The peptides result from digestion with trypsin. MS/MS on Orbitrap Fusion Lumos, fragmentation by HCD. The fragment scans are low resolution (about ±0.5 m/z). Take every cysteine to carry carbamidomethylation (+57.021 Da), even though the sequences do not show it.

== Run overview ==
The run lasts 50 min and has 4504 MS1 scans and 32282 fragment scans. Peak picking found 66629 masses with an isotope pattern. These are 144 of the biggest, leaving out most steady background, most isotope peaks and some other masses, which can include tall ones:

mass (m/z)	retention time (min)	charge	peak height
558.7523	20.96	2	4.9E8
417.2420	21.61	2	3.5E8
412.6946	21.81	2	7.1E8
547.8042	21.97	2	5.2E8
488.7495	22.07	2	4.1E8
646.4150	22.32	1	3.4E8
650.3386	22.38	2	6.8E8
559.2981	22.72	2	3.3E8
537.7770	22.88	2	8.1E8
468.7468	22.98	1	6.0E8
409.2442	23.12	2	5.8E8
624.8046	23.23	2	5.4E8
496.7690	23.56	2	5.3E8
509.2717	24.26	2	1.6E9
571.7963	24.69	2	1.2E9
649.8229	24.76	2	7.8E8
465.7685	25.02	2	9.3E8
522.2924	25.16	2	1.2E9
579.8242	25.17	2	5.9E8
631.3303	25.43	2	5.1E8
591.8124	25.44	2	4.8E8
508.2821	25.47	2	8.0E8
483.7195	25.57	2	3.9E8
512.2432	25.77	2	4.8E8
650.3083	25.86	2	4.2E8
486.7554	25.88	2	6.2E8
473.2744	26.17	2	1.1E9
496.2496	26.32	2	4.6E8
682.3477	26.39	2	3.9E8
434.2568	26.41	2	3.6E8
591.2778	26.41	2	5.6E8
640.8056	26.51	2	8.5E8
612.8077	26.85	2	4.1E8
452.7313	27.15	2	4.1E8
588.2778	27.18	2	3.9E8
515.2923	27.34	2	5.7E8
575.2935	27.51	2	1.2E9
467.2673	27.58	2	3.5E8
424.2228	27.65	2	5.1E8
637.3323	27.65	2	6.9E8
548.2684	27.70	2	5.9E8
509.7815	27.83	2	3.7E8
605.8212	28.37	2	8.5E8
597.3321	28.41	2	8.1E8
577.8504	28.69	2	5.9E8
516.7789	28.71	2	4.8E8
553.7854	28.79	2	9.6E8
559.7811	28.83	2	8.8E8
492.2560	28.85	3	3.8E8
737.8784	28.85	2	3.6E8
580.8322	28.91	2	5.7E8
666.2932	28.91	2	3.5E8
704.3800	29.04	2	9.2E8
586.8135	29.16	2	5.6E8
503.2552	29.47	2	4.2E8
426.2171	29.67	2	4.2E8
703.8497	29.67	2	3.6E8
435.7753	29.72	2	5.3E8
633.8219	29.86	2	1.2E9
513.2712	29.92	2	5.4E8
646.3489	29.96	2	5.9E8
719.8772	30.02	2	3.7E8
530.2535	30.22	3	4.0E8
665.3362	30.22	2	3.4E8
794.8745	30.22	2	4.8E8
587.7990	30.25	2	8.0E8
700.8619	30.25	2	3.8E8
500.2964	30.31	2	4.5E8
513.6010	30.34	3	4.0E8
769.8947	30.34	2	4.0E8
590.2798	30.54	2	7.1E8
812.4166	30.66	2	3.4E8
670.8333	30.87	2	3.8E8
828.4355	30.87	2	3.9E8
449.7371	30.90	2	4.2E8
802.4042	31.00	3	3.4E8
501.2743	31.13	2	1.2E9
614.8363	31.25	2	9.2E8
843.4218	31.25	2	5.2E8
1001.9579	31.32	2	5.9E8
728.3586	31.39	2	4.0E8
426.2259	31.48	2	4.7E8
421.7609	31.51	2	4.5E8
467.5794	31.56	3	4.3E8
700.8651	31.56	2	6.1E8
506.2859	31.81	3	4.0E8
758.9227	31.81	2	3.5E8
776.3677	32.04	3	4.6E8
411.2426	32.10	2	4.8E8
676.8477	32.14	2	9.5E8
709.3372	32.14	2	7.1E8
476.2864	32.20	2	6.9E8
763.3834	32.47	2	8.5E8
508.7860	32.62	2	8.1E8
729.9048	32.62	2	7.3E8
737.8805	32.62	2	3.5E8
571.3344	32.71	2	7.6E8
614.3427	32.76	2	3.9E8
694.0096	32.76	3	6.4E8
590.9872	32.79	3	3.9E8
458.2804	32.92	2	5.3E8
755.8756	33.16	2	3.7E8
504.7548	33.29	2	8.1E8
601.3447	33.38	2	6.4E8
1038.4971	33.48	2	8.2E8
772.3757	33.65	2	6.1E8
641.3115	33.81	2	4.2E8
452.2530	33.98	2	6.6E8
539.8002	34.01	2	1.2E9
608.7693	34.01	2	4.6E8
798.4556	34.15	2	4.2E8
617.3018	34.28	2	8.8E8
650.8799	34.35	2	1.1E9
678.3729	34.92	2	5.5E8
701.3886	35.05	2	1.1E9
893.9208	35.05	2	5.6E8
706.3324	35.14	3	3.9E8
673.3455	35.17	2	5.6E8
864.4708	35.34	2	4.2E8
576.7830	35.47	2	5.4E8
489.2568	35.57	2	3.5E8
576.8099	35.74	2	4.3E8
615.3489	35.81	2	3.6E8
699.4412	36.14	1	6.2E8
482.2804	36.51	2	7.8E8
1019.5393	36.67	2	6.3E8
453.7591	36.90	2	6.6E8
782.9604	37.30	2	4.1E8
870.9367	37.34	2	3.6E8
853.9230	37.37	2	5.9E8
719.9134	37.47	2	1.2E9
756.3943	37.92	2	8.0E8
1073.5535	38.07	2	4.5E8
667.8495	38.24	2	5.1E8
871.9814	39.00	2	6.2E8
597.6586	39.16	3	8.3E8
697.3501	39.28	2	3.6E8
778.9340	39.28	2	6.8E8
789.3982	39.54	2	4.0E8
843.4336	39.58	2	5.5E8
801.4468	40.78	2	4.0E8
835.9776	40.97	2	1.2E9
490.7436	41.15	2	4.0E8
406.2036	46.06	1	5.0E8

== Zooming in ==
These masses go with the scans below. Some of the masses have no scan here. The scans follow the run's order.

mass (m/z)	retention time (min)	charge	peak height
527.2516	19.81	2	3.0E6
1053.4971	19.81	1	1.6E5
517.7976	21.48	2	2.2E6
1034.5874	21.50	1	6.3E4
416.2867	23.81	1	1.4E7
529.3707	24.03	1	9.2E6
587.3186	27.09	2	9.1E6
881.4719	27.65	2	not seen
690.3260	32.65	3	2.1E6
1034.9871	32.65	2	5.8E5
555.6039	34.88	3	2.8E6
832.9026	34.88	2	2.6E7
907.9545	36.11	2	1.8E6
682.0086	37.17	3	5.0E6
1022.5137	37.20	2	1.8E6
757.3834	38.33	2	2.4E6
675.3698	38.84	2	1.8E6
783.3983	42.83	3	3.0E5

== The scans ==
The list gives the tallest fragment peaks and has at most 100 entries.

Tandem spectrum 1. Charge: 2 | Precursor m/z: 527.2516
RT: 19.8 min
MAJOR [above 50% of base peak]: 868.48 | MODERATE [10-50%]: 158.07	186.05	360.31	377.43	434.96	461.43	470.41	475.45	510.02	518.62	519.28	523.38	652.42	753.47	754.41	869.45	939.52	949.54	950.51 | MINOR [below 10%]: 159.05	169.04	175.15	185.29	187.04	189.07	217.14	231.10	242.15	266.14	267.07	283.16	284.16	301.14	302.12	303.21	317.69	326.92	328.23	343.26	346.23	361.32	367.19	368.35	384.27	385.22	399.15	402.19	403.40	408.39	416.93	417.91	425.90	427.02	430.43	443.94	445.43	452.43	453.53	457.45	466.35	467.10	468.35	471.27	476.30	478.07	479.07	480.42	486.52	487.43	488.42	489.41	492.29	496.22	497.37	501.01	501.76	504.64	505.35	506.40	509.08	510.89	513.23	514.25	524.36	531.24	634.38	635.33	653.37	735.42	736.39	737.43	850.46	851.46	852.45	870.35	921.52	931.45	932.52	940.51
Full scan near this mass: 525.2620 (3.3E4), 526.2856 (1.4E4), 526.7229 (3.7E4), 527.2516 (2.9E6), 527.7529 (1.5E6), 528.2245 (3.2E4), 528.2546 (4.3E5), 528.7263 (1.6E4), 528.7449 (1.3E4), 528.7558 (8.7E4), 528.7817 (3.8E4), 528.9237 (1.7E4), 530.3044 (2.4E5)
Best match: NADTEYGKR, 0.99
Peak annotations:
- 158.07: a2
- 169.04: b2-NH3
- 175.15: y1
- 186.05: b2
- 284.16: b3-NH3
- 301.14: b3
- 360.31: y3
- 361.32: y3 M+1
- 377.43: y6^2
- 384.27: b4-H2O
- 385.22: b4-NH3
- 402.19: b4
- 434.96: y7^2
- 461.43: y8-H2O^2
- 470.41: y8^2
- 513.23: b5-H2O
- 518.62: p-H2O^2
- 523.38: y4
- 524.36: y4 M+1
- 634.38: y5-H2O
- 652.42: y5
- 653.37: y5 M+1
- 735.42: y6-H2O
- 753.47: y6
- 754.41: y6 M+1
- 850.46: y7-H2O
- 868.48: y7
- 869.45: y7 M+1
- 921.52: y8-H2O
- 939.52: y8
- 940.51: y8 M+1

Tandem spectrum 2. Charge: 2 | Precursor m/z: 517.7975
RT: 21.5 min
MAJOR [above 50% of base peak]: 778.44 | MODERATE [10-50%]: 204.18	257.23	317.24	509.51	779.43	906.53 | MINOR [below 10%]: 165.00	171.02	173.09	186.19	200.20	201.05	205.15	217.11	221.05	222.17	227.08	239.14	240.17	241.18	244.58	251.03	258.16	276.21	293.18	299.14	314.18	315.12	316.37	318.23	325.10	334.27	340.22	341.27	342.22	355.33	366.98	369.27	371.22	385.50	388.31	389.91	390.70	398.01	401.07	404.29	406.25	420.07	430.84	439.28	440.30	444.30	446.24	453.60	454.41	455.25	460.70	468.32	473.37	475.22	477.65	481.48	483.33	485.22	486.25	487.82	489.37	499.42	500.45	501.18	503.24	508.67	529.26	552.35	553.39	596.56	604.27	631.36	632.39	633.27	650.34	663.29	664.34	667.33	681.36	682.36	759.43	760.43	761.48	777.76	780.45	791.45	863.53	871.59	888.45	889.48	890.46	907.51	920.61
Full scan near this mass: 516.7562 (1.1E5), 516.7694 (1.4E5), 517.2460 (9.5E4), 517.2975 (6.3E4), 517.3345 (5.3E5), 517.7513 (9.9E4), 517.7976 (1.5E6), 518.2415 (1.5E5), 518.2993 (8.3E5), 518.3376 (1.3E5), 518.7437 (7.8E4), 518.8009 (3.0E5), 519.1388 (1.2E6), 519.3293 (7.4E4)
Best match: KKPELYEK, 0.99
Peak annotations:
- 239.14: b2-H2O
- 240.17: b2-NH3
- 257.23: b2
- 276.21: y2
- 389.91: y6^2
- 439.28: y3
- 440.30: y3 M+1
- 552.35: y4
- 553.39: y4 M+1
- 759.43: b6
- 760.43: y6-H2O
- 778.44: y6
- 779.43: y6 M+1
- 906.53: y7
- 907.51: y7 M+1

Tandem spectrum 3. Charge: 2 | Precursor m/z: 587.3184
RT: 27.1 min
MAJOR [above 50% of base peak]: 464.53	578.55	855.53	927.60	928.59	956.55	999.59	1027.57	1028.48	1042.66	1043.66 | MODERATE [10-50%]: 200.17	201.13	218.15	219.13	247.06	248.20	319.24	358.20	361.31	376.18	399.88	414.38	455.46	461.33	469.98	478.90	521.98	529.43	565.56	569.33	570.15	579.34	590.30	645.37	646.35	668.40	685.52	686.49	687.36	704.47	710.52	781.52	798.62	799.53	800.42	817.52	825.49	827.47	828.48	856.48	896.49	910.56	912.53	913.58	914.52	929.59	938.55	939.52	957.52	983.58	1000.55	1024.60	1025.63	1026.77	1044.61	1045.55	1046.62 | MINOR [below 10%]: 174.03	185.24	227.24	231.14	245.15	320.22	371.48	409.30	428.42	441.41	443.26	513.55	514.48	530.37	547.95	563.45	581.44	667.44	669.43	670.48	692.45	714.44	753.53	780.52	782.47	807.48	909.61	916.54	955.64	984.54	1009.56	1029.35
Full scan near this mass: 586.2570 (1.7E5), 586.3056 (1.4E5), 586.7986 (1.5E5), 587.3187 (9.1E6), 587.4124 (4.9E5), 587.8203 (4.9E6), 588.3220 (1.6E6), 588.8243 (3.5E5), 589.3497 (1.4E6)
Best match: MDEIRPITAK, 0.99
Peak annotations:
- 200.17: y2-H2O
- 201.13: y2-NH3
- 218.15: y2
- 247.06: b2
- 319.24: y3
- 358.20: b3-H2O
- 376.18: b3
- 399.88: y7^2
- 428.42: b7^2
- 461.33: a4
- 464.53: y8^2
- 521.98: y9^2
- 529.43: y5
- 530.37: y5 M+1
- 578.55: p-H2O^2
- 645.37: b5
- 646.35: b5 M+1
- 667.44: y6-H2O
- 685.52: y6
- 686.49: y6 M+1
- 714.44: a6
- 780.52: y7-H2O
- 781.52: y7-NH3
- 782.47: y7-NH3 M+1
- 798.62: y7
- 799.53: y7 M+1
- 855.53: b7
- 856.48: b7 M+1
- 909.61: y8-H2O
- 910.56: y8-NH3
- 927.60: y8
- 938.55: b8-H2O
- 956.55: b8
- 957.52: b8 M+1
- 1009.56: b9-H2O
- 1024.60: y9-H2O
- 1025.63: y9-NH3
- 1026.77: y9-NH3 M+1
- 1027.57: b9
- 1028.48: b9 M+1
- 1042.66: y9
- 1043.66: y9 M+1

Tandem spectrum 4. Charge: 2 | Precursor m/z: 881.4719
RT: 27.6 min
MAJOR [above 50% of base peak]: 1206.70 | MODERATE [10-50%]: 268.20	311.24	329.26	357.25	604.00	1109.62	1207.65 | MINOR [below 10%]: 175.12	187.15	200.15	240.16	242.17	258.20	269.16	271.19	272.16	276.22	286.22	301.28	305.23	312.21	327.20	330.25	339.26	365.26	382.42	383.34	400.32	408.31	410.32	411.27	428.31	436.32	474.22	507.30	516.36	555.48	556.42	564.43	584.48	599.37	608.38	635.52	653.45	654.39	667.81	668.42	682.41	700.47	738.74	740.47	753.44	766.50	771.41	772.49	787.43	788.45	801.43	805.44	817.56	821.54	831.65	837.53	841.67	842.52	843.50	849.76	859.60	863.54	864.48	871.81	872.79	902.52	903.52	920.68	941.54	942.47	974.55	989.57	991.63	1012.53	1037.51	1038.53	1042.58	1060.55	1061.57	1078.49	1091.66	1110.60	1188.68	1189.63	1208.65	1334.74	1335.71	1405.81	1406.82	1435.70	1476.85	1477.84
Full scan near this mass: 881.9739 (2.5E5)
Best match: VSVAAKPPAVAYTSDSAK, 0.99
Peak annotations:
- 187.15: b2
- 200.15: y2-H2O
- 258.20: a3
- 268.20: b3-H2O
- 286.22: b3
- 305.23: y3
- 329.26: a4
- 339.26: b4-H2O
- 357.25: b4
- 400.32: a5
- 410.32: b5-H2O
- 411.27: b5-H2O M+1
- 428.31: b5
- 507.30: y5
- 555.48: y11^2
- 556.42: b6
- 604.00: y12^2
- 608.38: y6
- 635.52: b7-H2O
- 653.45: b7
- 654.39: b7 M+1
- 771.41: y7
- 772.49: y7 M+1
- 788.45: y16^2
- 821.54: b9
- 842.52: y8
- 843.50: y8 M+1
- 902.52: b10-H2O
- 941.54: y9
- 942.47: y9 M+1
- 991.63: b11
- 1012.53: y10
- 1109.62: y11
- 1110.60: y11 M+1
- 1188.68: y12-H2O
- 1206.70: y12
- 1207.65: y12 M+1
- 1334.74: y13
- 1335.71: y13 M+1
- 1405.81: y14
- 1406.82: y14 M+1
- 1476.85: y15
- 1477.84: y15 M+1

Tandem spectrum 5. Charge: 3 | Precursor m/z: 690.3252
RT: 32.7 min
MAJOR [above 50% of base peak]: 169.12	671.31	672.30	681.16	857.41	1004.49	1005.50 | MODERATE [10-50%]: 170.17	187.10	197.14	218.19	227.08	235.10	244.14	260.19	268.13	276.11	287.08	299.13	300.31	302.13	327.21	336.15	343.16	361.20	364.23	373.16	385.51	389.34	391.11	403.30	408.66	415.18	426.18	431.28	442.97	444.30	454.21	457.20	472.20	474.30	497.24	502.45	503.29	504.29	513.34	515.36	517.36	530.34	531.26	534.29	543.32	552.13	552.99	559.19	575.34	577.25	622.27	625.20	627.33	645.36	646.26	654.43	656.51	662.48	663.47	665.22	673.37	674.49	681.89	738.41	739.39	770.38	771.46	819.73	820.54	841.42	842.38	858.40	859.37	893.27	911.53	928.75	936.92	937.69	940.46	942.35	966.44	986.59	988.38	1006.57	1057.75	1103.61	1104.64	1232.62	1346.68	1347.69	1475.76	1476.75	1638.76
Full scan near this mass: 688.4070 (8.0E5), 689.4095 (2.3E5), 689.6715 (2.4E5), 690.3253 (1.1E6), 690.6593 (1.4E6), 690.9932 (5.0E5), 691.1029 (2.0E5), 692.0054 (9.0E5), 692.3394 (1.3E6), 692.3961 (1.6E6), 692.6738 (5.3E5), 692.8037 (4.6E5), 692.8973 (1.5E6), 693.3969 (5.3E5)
Best match: PVAYYENEVFSVHEETR, 0.99
Peak annotations:
- 169.12: a2
- 197.14: b2
- 268.13: b3
- 276.11: y2
- 431.28: b4
- 534.29: y4
- 671.31: y5
- 738.41: y12^2
- 770.38: y6
- 771.46: y6 M+1
- 857.41: y7
- 858.40: y7 M+1
- 936.92: y15^2
- 966.44: b8
- 986.59: y16^2
- 1004.49: y8
- 1005.50: y8 M+1
- 1103.61: y9
- 1104.64: y9 M+1
- 1232.62: y10
- 1346.68: y11
- 1475.76: y12
- 1638.76: y13

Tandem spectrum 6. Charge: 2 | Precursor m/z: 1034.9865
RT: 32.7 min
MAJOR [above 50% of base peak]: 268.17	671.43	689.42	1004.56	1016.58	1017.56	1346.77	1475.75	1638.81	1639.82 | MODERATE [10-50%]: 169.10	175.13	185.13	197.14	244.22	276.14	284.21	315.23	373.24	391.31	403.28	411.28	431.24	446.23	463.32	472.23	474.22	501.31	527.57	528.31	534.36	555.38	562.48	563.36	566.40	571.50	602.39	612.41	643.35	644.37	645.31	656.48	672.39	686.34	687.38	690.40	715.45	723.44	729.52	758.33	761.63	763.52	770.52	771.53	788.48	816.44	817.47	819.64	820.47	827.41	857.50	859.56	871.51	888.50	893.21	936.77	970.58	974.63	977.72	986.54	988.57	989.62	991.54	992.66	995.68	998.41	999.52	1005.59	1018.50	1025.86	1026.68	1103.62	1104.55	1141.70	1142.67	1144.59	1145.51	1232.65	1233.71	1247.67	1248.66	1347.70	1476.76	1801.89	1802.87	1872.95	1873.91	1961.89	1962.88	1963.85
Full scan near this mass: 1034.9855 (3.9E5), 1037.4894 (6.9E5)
Same neutral mass as scan 5, at another charge and at about the same time. Recurring here: scan 5's y6, y7, y8, y9, y10, y11, y12 and y13.
Best match: PVAYYENEVFSVHEETR, 0.99
Peak annotations:
- 169.10: a2
- 175.13: y1
- 197.14: b2
- 268.17: b3
- 276.14: y2
- 403.28: a4
- 431.24: b4
- 534.36: y4
- 566.40: a5
- 671.43: y5
- 672.39: y5 M+1
- 723.44: b6
- 770.52: y6
- 771.53: y6 M+1
- 857.50: y7
- 986.54: y8-H2O or y16^2
- 1004.56: y8
- 1005.59: y8 M+1
- 1103.62: y9
- 1104.55: y9 M+1
- 1232.65: y10
- 1233.71: y10 M+1
- 1346.77: y11
- 1347.70: y11 M+1
- 1475.75: y12
- 1476.76: y12 M+1
- 1638.81: y13
- 1639.82: y13 M+1
- 1801.89: y14
- 1802.87: y14 M+1
- 1872.95: y15
- 1873.91: y15 M+1

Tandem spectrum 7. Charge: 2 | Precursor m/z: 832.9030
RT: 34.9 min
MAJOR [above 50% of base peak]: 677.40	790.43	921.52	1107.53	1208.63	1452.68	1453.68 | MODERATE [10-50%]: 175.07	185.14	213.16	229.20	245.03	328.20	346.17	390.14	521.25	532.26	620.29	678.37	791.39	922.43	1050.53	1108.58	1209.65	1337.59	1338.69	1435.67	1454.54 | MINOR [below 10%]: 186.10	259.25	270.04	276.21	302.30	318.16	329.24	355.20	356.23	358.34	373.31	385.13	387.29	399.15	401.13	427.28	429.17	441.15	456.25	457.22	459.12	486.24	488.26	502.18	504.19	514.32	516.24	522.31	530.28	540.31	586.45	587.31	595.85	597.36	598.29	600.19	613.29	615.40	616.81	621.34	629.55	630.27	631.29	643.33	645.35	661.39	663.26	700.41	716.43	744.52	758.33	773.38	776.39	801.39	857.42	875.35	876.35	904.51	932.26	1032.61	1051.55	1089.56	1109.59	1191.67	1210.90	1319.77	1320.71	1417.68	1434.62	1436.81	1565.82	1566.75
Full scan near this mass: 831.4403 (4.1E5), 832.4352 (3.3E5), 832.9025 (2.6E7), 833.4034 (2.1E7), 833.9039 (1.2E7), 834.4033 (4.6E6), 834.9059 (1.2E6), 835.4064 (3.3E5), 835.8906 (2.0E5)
Best match: VIDETGEMLGVMNTR, 0.99
Peak annotations:
- 175.07: y1
- 185.14: a2
- 213.16: b2
- 276.21: y2
- 328.20: b3
- 390.14: y3
- 429.17: a4
- 457.22: b4
- 504.19: y4-NH3
- 521.25: y4
- 522.31: y4 M+1
- 530.28: a5
- 540.31: b5-H2O
- 597.36: b6-H2O
- 615.40: b6
- 620.29: y5
- 621.34: y5 M+1
- 677.40: y6
- 678.37: y6 M+1
- 773.38: y7-NH3
- 790.43: y7
- 791.39: y7 M+1
- 857.42: b8-H2O
- 875.35: b8
- 904.51: y8-NH3
- 921.52: y8
- 922.43: y8 M+1
- 1050.53: y9
- 1051.55: y9 M+1
- 1089.56: y10-H2O
- 1107.53: y10
- 1108.58: y10 M+1
- 1208.63: y11
- 1209.65: y11 M+1
- 1337.59: y12
- 1338.69: y12 M+1
- 1434.62: y13-H2O
- 1435.67: y13-NH3
- 1436.81: y13-NH3 M+1
- 1452.68: y13
- 1453.68: y13 M+1
- 1565.82: y14
- 1566.75: y14 M+1

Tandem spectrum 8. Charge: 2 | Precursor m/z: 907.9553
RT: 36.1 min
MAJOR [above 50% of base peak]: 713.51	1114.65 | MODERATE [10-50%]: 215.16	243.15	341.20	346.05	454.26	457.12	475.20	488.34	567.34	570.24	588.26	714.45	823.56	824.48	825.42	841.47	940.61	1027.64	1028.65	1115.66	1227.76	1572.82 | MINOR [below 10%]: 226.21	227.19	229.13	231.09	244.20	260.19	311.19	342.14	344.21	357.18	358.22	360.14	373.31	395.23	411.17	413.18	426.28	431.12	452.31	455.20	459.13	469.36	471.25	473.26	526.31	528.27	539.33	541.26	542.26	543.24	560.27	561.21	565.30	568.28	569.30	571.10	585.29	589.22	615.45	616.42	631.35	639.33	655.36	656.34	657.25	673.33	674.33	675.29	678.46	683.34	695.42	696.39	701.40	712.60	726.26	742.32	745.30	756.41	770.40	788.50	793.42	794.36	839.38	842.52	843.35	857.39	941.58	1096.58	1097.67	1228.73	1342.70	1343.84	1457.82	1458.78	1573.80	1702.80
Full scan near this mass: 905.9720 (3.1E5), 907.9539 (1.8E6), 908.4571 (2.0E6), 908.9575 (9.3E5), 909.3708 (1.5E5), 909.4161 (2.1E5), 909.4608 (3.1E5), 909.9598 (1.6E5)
Best match: IEDDDLSSVQPQDLLK, 0.99
Peak annotations:
- 215.16: a2
- 243.15: b2
- 260.19: y2
- 341.20: b3-NH3
- 358.22: b3
- 373.31: y3
- 473.26: b4
- 488.34: y4
- 560.27: a5
- 570.24: b5-H2O
- 571.10: b5-H2O M+1
- 588.26: b5
- 589.22: b5 M+1
- 616.42: y5
- 673.33: a6
- 683.34: b6-H2O
- 695.42: y6-H2O
- 701.40: b6
- 713.51: y6
- 714.45: y6 M+1
- 770.40: b7-H2O
- 788.50: b7
- 823.56: y7-H2O
- 824.48: y7-NH3
- 825.42: y7-NH3 M+1
- 841.47: y7
- 842.52: y7 M+1
- 857.39: b8-H2O
- 940.61: y8
- 941.58: y8 M+1
- 1027.64: y9
- 1028.65: y9 M+1
- 1096.58: y10-H2O
- 1114.65: y10
- 1115.66: y10 M+1
- 1227.76: y11
- 1228.73: y11 M+1
- 1342.70: y12
- 1343.84: y12 M+1
- 1457.82: y13
- 1458.78: y13 M+1
- 1572.82: y14
- 1573.80: y14 M+1

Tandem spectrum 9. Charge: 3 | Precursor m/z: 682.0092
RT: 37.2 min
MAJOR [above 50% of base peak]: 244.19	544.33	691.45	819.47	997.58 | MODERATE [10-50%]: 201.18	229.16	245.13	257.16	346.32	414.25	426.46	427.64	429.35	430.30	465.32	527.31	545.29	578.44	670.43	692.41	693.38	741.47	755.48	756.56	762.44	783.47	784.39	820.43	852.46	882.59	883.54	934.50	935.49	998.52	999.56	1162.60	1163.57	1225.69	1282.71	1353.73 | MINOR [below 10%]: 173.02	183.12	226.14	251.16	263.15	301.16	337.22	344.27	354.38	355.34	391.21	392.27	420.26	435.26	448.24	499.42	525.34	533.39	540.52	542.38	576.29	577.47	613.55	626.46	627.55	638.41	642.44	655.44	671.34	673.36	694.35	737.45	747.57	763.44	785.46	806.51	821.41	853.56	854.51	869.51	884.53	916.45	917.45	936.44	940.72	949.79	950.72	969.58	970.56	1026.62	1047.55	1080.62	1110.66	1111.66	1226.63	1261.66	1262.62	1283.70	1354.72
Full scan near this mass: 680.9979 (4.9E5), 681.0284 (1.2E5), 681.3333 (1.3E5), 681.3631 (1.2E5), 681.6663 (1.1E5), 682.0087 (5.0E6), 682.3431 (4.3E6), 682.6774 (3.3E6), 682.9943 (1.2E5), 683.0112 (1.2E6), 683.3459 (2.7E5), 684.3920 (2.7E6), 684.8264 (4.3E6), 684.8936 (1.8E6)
Best match: GAQYLHLVDLDGAFDGQPK, 0.99
Peak annotations:
- 226.14: y2-H2O
- 229.16: a3
- 244.19: y2
- 257.16: b3
- 346.32: y6^2
- 355.34: y3-NH3
- 420.26: b4
- 429.35: y4
- 430.30: y4 M+1
- 499.42: b9^2
- 527.31: y5-NH3
- 533.39: b5
- 544.33: y5
- 545.29: y5 M+1
- 613.55: b11^2
- 670.43: b6
- 671.34: b6 M+1
- 673.36: y6-H2O
- 691.45: y6
- 692.41: y6 M+1
- 755.48: a7
- 756.56: y14^2
- 762.44: y7
- 763.44: y7 M+1
- 783.47: b7
- 784.39: b7 M+1
- 819.47: y8
- 820.43: y8 M+1
- 882.59: b8
- 883.54: b8 M+1
- 916.45: y9-H2O
- 934.50: y9
- 935.49: y9 M+1
- 997.58: b9
- 998.52: b9 M+1
- 1047.55: y10
- 1110.66: b10
- 1111.66: b10 M+1
- 1162.60: y11
- 1163.57: y11 M+1
- 1225.69: b11
- 1226.63: b11 M+1
- 1261.66: y12
- 1262.62: y12 M+1
- 1282.71: b12
- 1283.70: b12 M+1
- 1353.73: b13
- 1354.72: b13 M+1

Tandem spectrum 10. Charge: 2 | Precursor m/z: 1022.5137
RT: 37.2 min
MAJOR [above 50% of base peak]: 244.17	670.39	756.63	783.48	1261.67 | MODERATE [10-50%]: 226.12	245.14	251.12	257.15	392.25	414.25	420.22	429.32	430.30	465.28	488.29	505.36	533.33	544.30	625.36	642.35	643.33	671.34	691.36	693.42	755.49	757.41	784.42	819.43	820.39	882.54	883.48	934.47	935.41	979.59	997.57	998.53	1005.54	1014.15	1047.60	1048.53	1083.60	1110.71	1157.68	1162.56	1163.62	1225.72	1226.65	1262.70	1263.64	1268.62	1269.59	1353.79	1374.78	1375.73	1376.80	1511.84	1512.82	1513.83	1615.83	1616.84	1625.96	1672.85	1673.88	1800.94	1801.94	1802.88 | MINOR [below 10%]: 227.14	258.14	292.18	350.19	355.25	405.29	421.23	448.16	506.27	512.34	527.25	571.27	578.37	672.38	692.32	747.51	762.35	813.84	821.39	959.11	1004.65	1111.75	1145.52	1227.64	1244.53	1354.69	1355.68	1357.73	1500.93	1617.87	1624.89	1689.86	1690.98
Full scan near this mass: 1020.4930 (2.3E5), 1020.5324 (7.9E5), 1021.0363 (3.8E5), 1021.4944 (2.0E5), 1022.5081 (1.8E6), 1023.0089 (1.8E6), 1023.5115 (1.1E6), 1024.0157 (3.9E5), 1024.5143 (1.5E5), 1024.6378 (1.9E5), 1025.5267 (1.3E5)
The same neutral mass as scan 9, in a different charge state and at about the same time. Recurring here: scan 9's y6, y7, y8, y9, y10, y11, y12 and y14^2.
Best match: GAQYLHLVDLDGAFDGQPK, 0.99
Peak annotations:
- 226.12: y2-H2O
- 244.17: y2
- 257.15: b3
- 355.25: y3-NH3
- 392.25: a4
- 420.22: b4
- 421.23: b4 M+1
- 429.32: y4
- 430.30: y4 M+1
- 505.36: a5
- 527.25: y5-NH3
- 533.33: b5
- 544.30: y5
- 642.35: a6
- 670.39: b6
- 671.34: b6 M+1
- 691.36: y6
- 692.32: y6 M+1
- 747.51: y14-H2O^2
- 755.49: a7
- 756.63: y14^2
- 762.35: y7
- 783.48: b7
- 784.42: b7 M+1
- 819.43: y8
- 820.39: y8 M+1
- 882.54: b8
- 883.48: b8 M+1
- 934.47: y9
- 935.41: y9 M+1
- 979.59: b9-H2O
- 997.57: b9
- 998.53: b9 M+1
- 1047.60: y10
- 1048.53: y10 M+1
- 1110.71: b10
- 1111.75: b10 M+1
- 1145.52: y11-NH3
- 1162.56: y11
- 1163.62: y11 M+1
- 1225.72: b11
- 1226.65: b11 M+1
- 1261.67: y12
- 1262.70: y12 M+1
- 1353.79: b13
- 1354.69: b13 M+1
- 1357.73: y13-NH3
- 1374.78: y13
- 1375.73: y13 M+1
- 1500.93: b14
- 1511.84: y14
- 1512.82: y14 M+1
- 1615.83: b15
- 1616.84: b15 M+1
- 1624.89: y15
- 1672.85: b16
- 1673.88: b16 M+1
- 1800.94: b17
- 1801.94: b17 M+1

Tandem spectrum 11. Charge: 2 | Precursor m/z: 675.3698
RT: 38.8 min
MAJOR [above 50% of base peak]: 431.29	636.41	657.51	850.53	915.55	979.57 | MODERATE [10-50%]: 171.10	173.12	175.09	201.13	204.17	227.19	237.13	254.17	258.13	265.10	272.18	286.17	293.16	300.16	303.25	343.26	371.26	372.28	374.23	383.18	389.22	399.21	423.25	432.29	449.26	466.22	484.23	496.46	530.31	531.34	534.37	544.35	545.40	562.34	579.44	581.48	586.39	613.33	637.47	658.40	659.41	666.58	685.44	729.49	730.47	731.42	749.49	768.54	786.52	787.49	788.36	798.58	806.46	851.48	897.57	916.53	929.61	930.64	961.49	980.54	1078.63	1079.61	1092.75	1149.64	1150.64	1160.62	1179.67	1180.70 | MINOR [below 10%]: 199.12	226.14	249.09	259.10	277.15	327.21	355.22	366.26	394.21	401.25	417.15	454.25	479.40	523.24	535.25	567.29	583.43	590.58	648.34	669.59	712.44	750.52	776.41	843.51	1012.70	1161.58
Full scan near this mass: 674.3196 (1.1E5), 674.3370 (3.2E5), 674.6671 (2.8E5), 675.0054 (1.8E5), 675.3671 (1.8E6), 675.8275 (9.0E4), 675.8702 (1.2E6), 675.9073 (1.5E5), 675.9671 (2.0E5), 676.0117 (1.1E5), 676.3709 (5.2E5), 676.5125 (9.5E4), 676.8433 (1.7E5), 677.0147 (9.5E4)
Best match: GLTYEELLGAVGK, 0.99
Peak annotations:
- 171.10: b2
- 204.17: y2
- 254.17: b3-H2O
- 272.18: b3
- 286.17: y3-NH3
- 303.25: y3
- 374.23: y4
- 417.15: b4-H2O
- 431.29: y5
- 432.29: y5 M+1
- 544.35: y6
- 545.40: y6 M+1
- 590.58: y11^2
- 657.51: y7
- 666.58: p-H2O^2
- 768.54: y8-H2O
- 786.52: y8
- 787.49: y8 M+1
- 806.46: b7
- 897.57: y9-H2O
- 915.55: y9
- 916.53: y9 M+1
- 1078.63: y10
- 1079.61: y10 M+1
- 1179.67: y11
- 1180.70: y11 M+1

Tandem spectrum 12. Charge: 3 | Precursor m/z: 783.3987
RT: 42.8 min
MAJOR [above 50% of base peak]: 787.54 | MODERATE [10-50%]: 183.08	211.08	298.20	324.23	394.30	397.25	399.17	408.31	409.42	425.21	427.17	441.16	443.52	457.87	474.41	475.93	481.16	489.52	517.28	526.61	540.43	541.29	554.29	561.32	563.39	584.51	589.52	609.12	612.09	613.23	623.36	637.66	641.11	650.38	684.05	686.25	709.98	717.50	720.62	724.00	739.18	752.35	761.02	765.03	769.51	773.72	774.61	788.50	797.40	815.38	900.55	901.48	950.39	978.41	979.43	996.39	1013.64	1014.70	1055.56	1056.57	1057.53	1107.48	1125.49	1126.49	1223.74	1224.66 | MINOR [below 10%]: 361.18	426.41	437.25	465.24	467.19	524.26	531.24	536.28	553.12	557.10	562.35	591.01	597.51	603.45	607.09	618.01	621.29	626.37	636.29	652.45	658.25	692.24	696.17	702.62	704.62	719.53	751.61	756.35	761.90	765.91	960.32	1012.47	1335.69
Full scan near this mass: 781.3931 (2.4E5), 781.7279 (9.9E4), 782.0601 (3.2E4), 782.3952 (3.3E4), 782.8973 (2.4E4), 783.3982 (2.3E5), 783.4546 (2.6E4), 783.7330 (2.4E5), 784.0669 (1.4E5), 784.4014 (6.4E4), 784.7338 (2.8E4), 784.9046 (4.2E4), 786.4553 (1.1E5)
Best match: ETGHENM[+15.9949]YFPLLIPESLLTK, 0.99
Peak annotations:
- 361.18: y3
- 397.25: a4
- 408.31: b7^2
- 425.21: b4
- 474.41: y4
- 536.28: b5-H2O
- 554.29: b5
- 561.32: y5
- 563.39: b9^2
- 612.09: b10^2
- 769.51: y7-H2O
- 787.54: y7
- 788.50: y7 M+1
- 815.38: b7
- 900.55: y8
- 901.48: y8 M+1
- 950.39: a8
- 978.41: b8
- 1013.64: y9
- 1014.70: y9 M+1
- 1107.48: b9-H2O
- 1125.49: b9
- 1126.49: b9 M+1
- 1223.74: y11
- 1224.66: y11 M+1
- 1335.69: b11

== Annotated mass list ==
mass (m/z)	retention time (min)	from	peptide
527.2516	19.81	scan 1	NADTEYGKR
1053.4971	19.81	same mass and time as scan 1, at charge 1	NADTEYGKR
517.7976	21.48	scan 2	KKPELYEK
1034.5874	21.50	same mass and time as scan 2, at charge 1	KKPELYEK
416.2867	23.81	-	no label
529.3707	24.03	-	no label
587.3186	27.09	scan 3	MDEIRPITAK
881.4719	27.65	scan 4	VSVAAKPPAVAYTSDSAK
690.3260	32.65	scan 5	PVAYYENEVFSVHEETR
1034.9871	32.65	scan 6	PVAYYENEVFSVHEETR
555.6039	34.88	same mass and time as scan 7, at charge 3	VIDETGEMLGVMNTR
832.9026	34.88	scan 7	VIDETGEMLGVMNTR
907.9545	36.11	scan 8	IEDDDLSSVQPQDLLK
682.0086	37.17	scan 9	GAQYLHLVDLDGAFDGQPK
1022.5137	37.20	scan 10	GAQYLHLVDLDGAFDGQPK
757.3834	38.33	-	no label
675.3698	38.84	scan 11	GLTYEELLGAVGK
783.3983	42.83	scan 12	ETGHENM[+15.9949]YFPLLIPESLLTK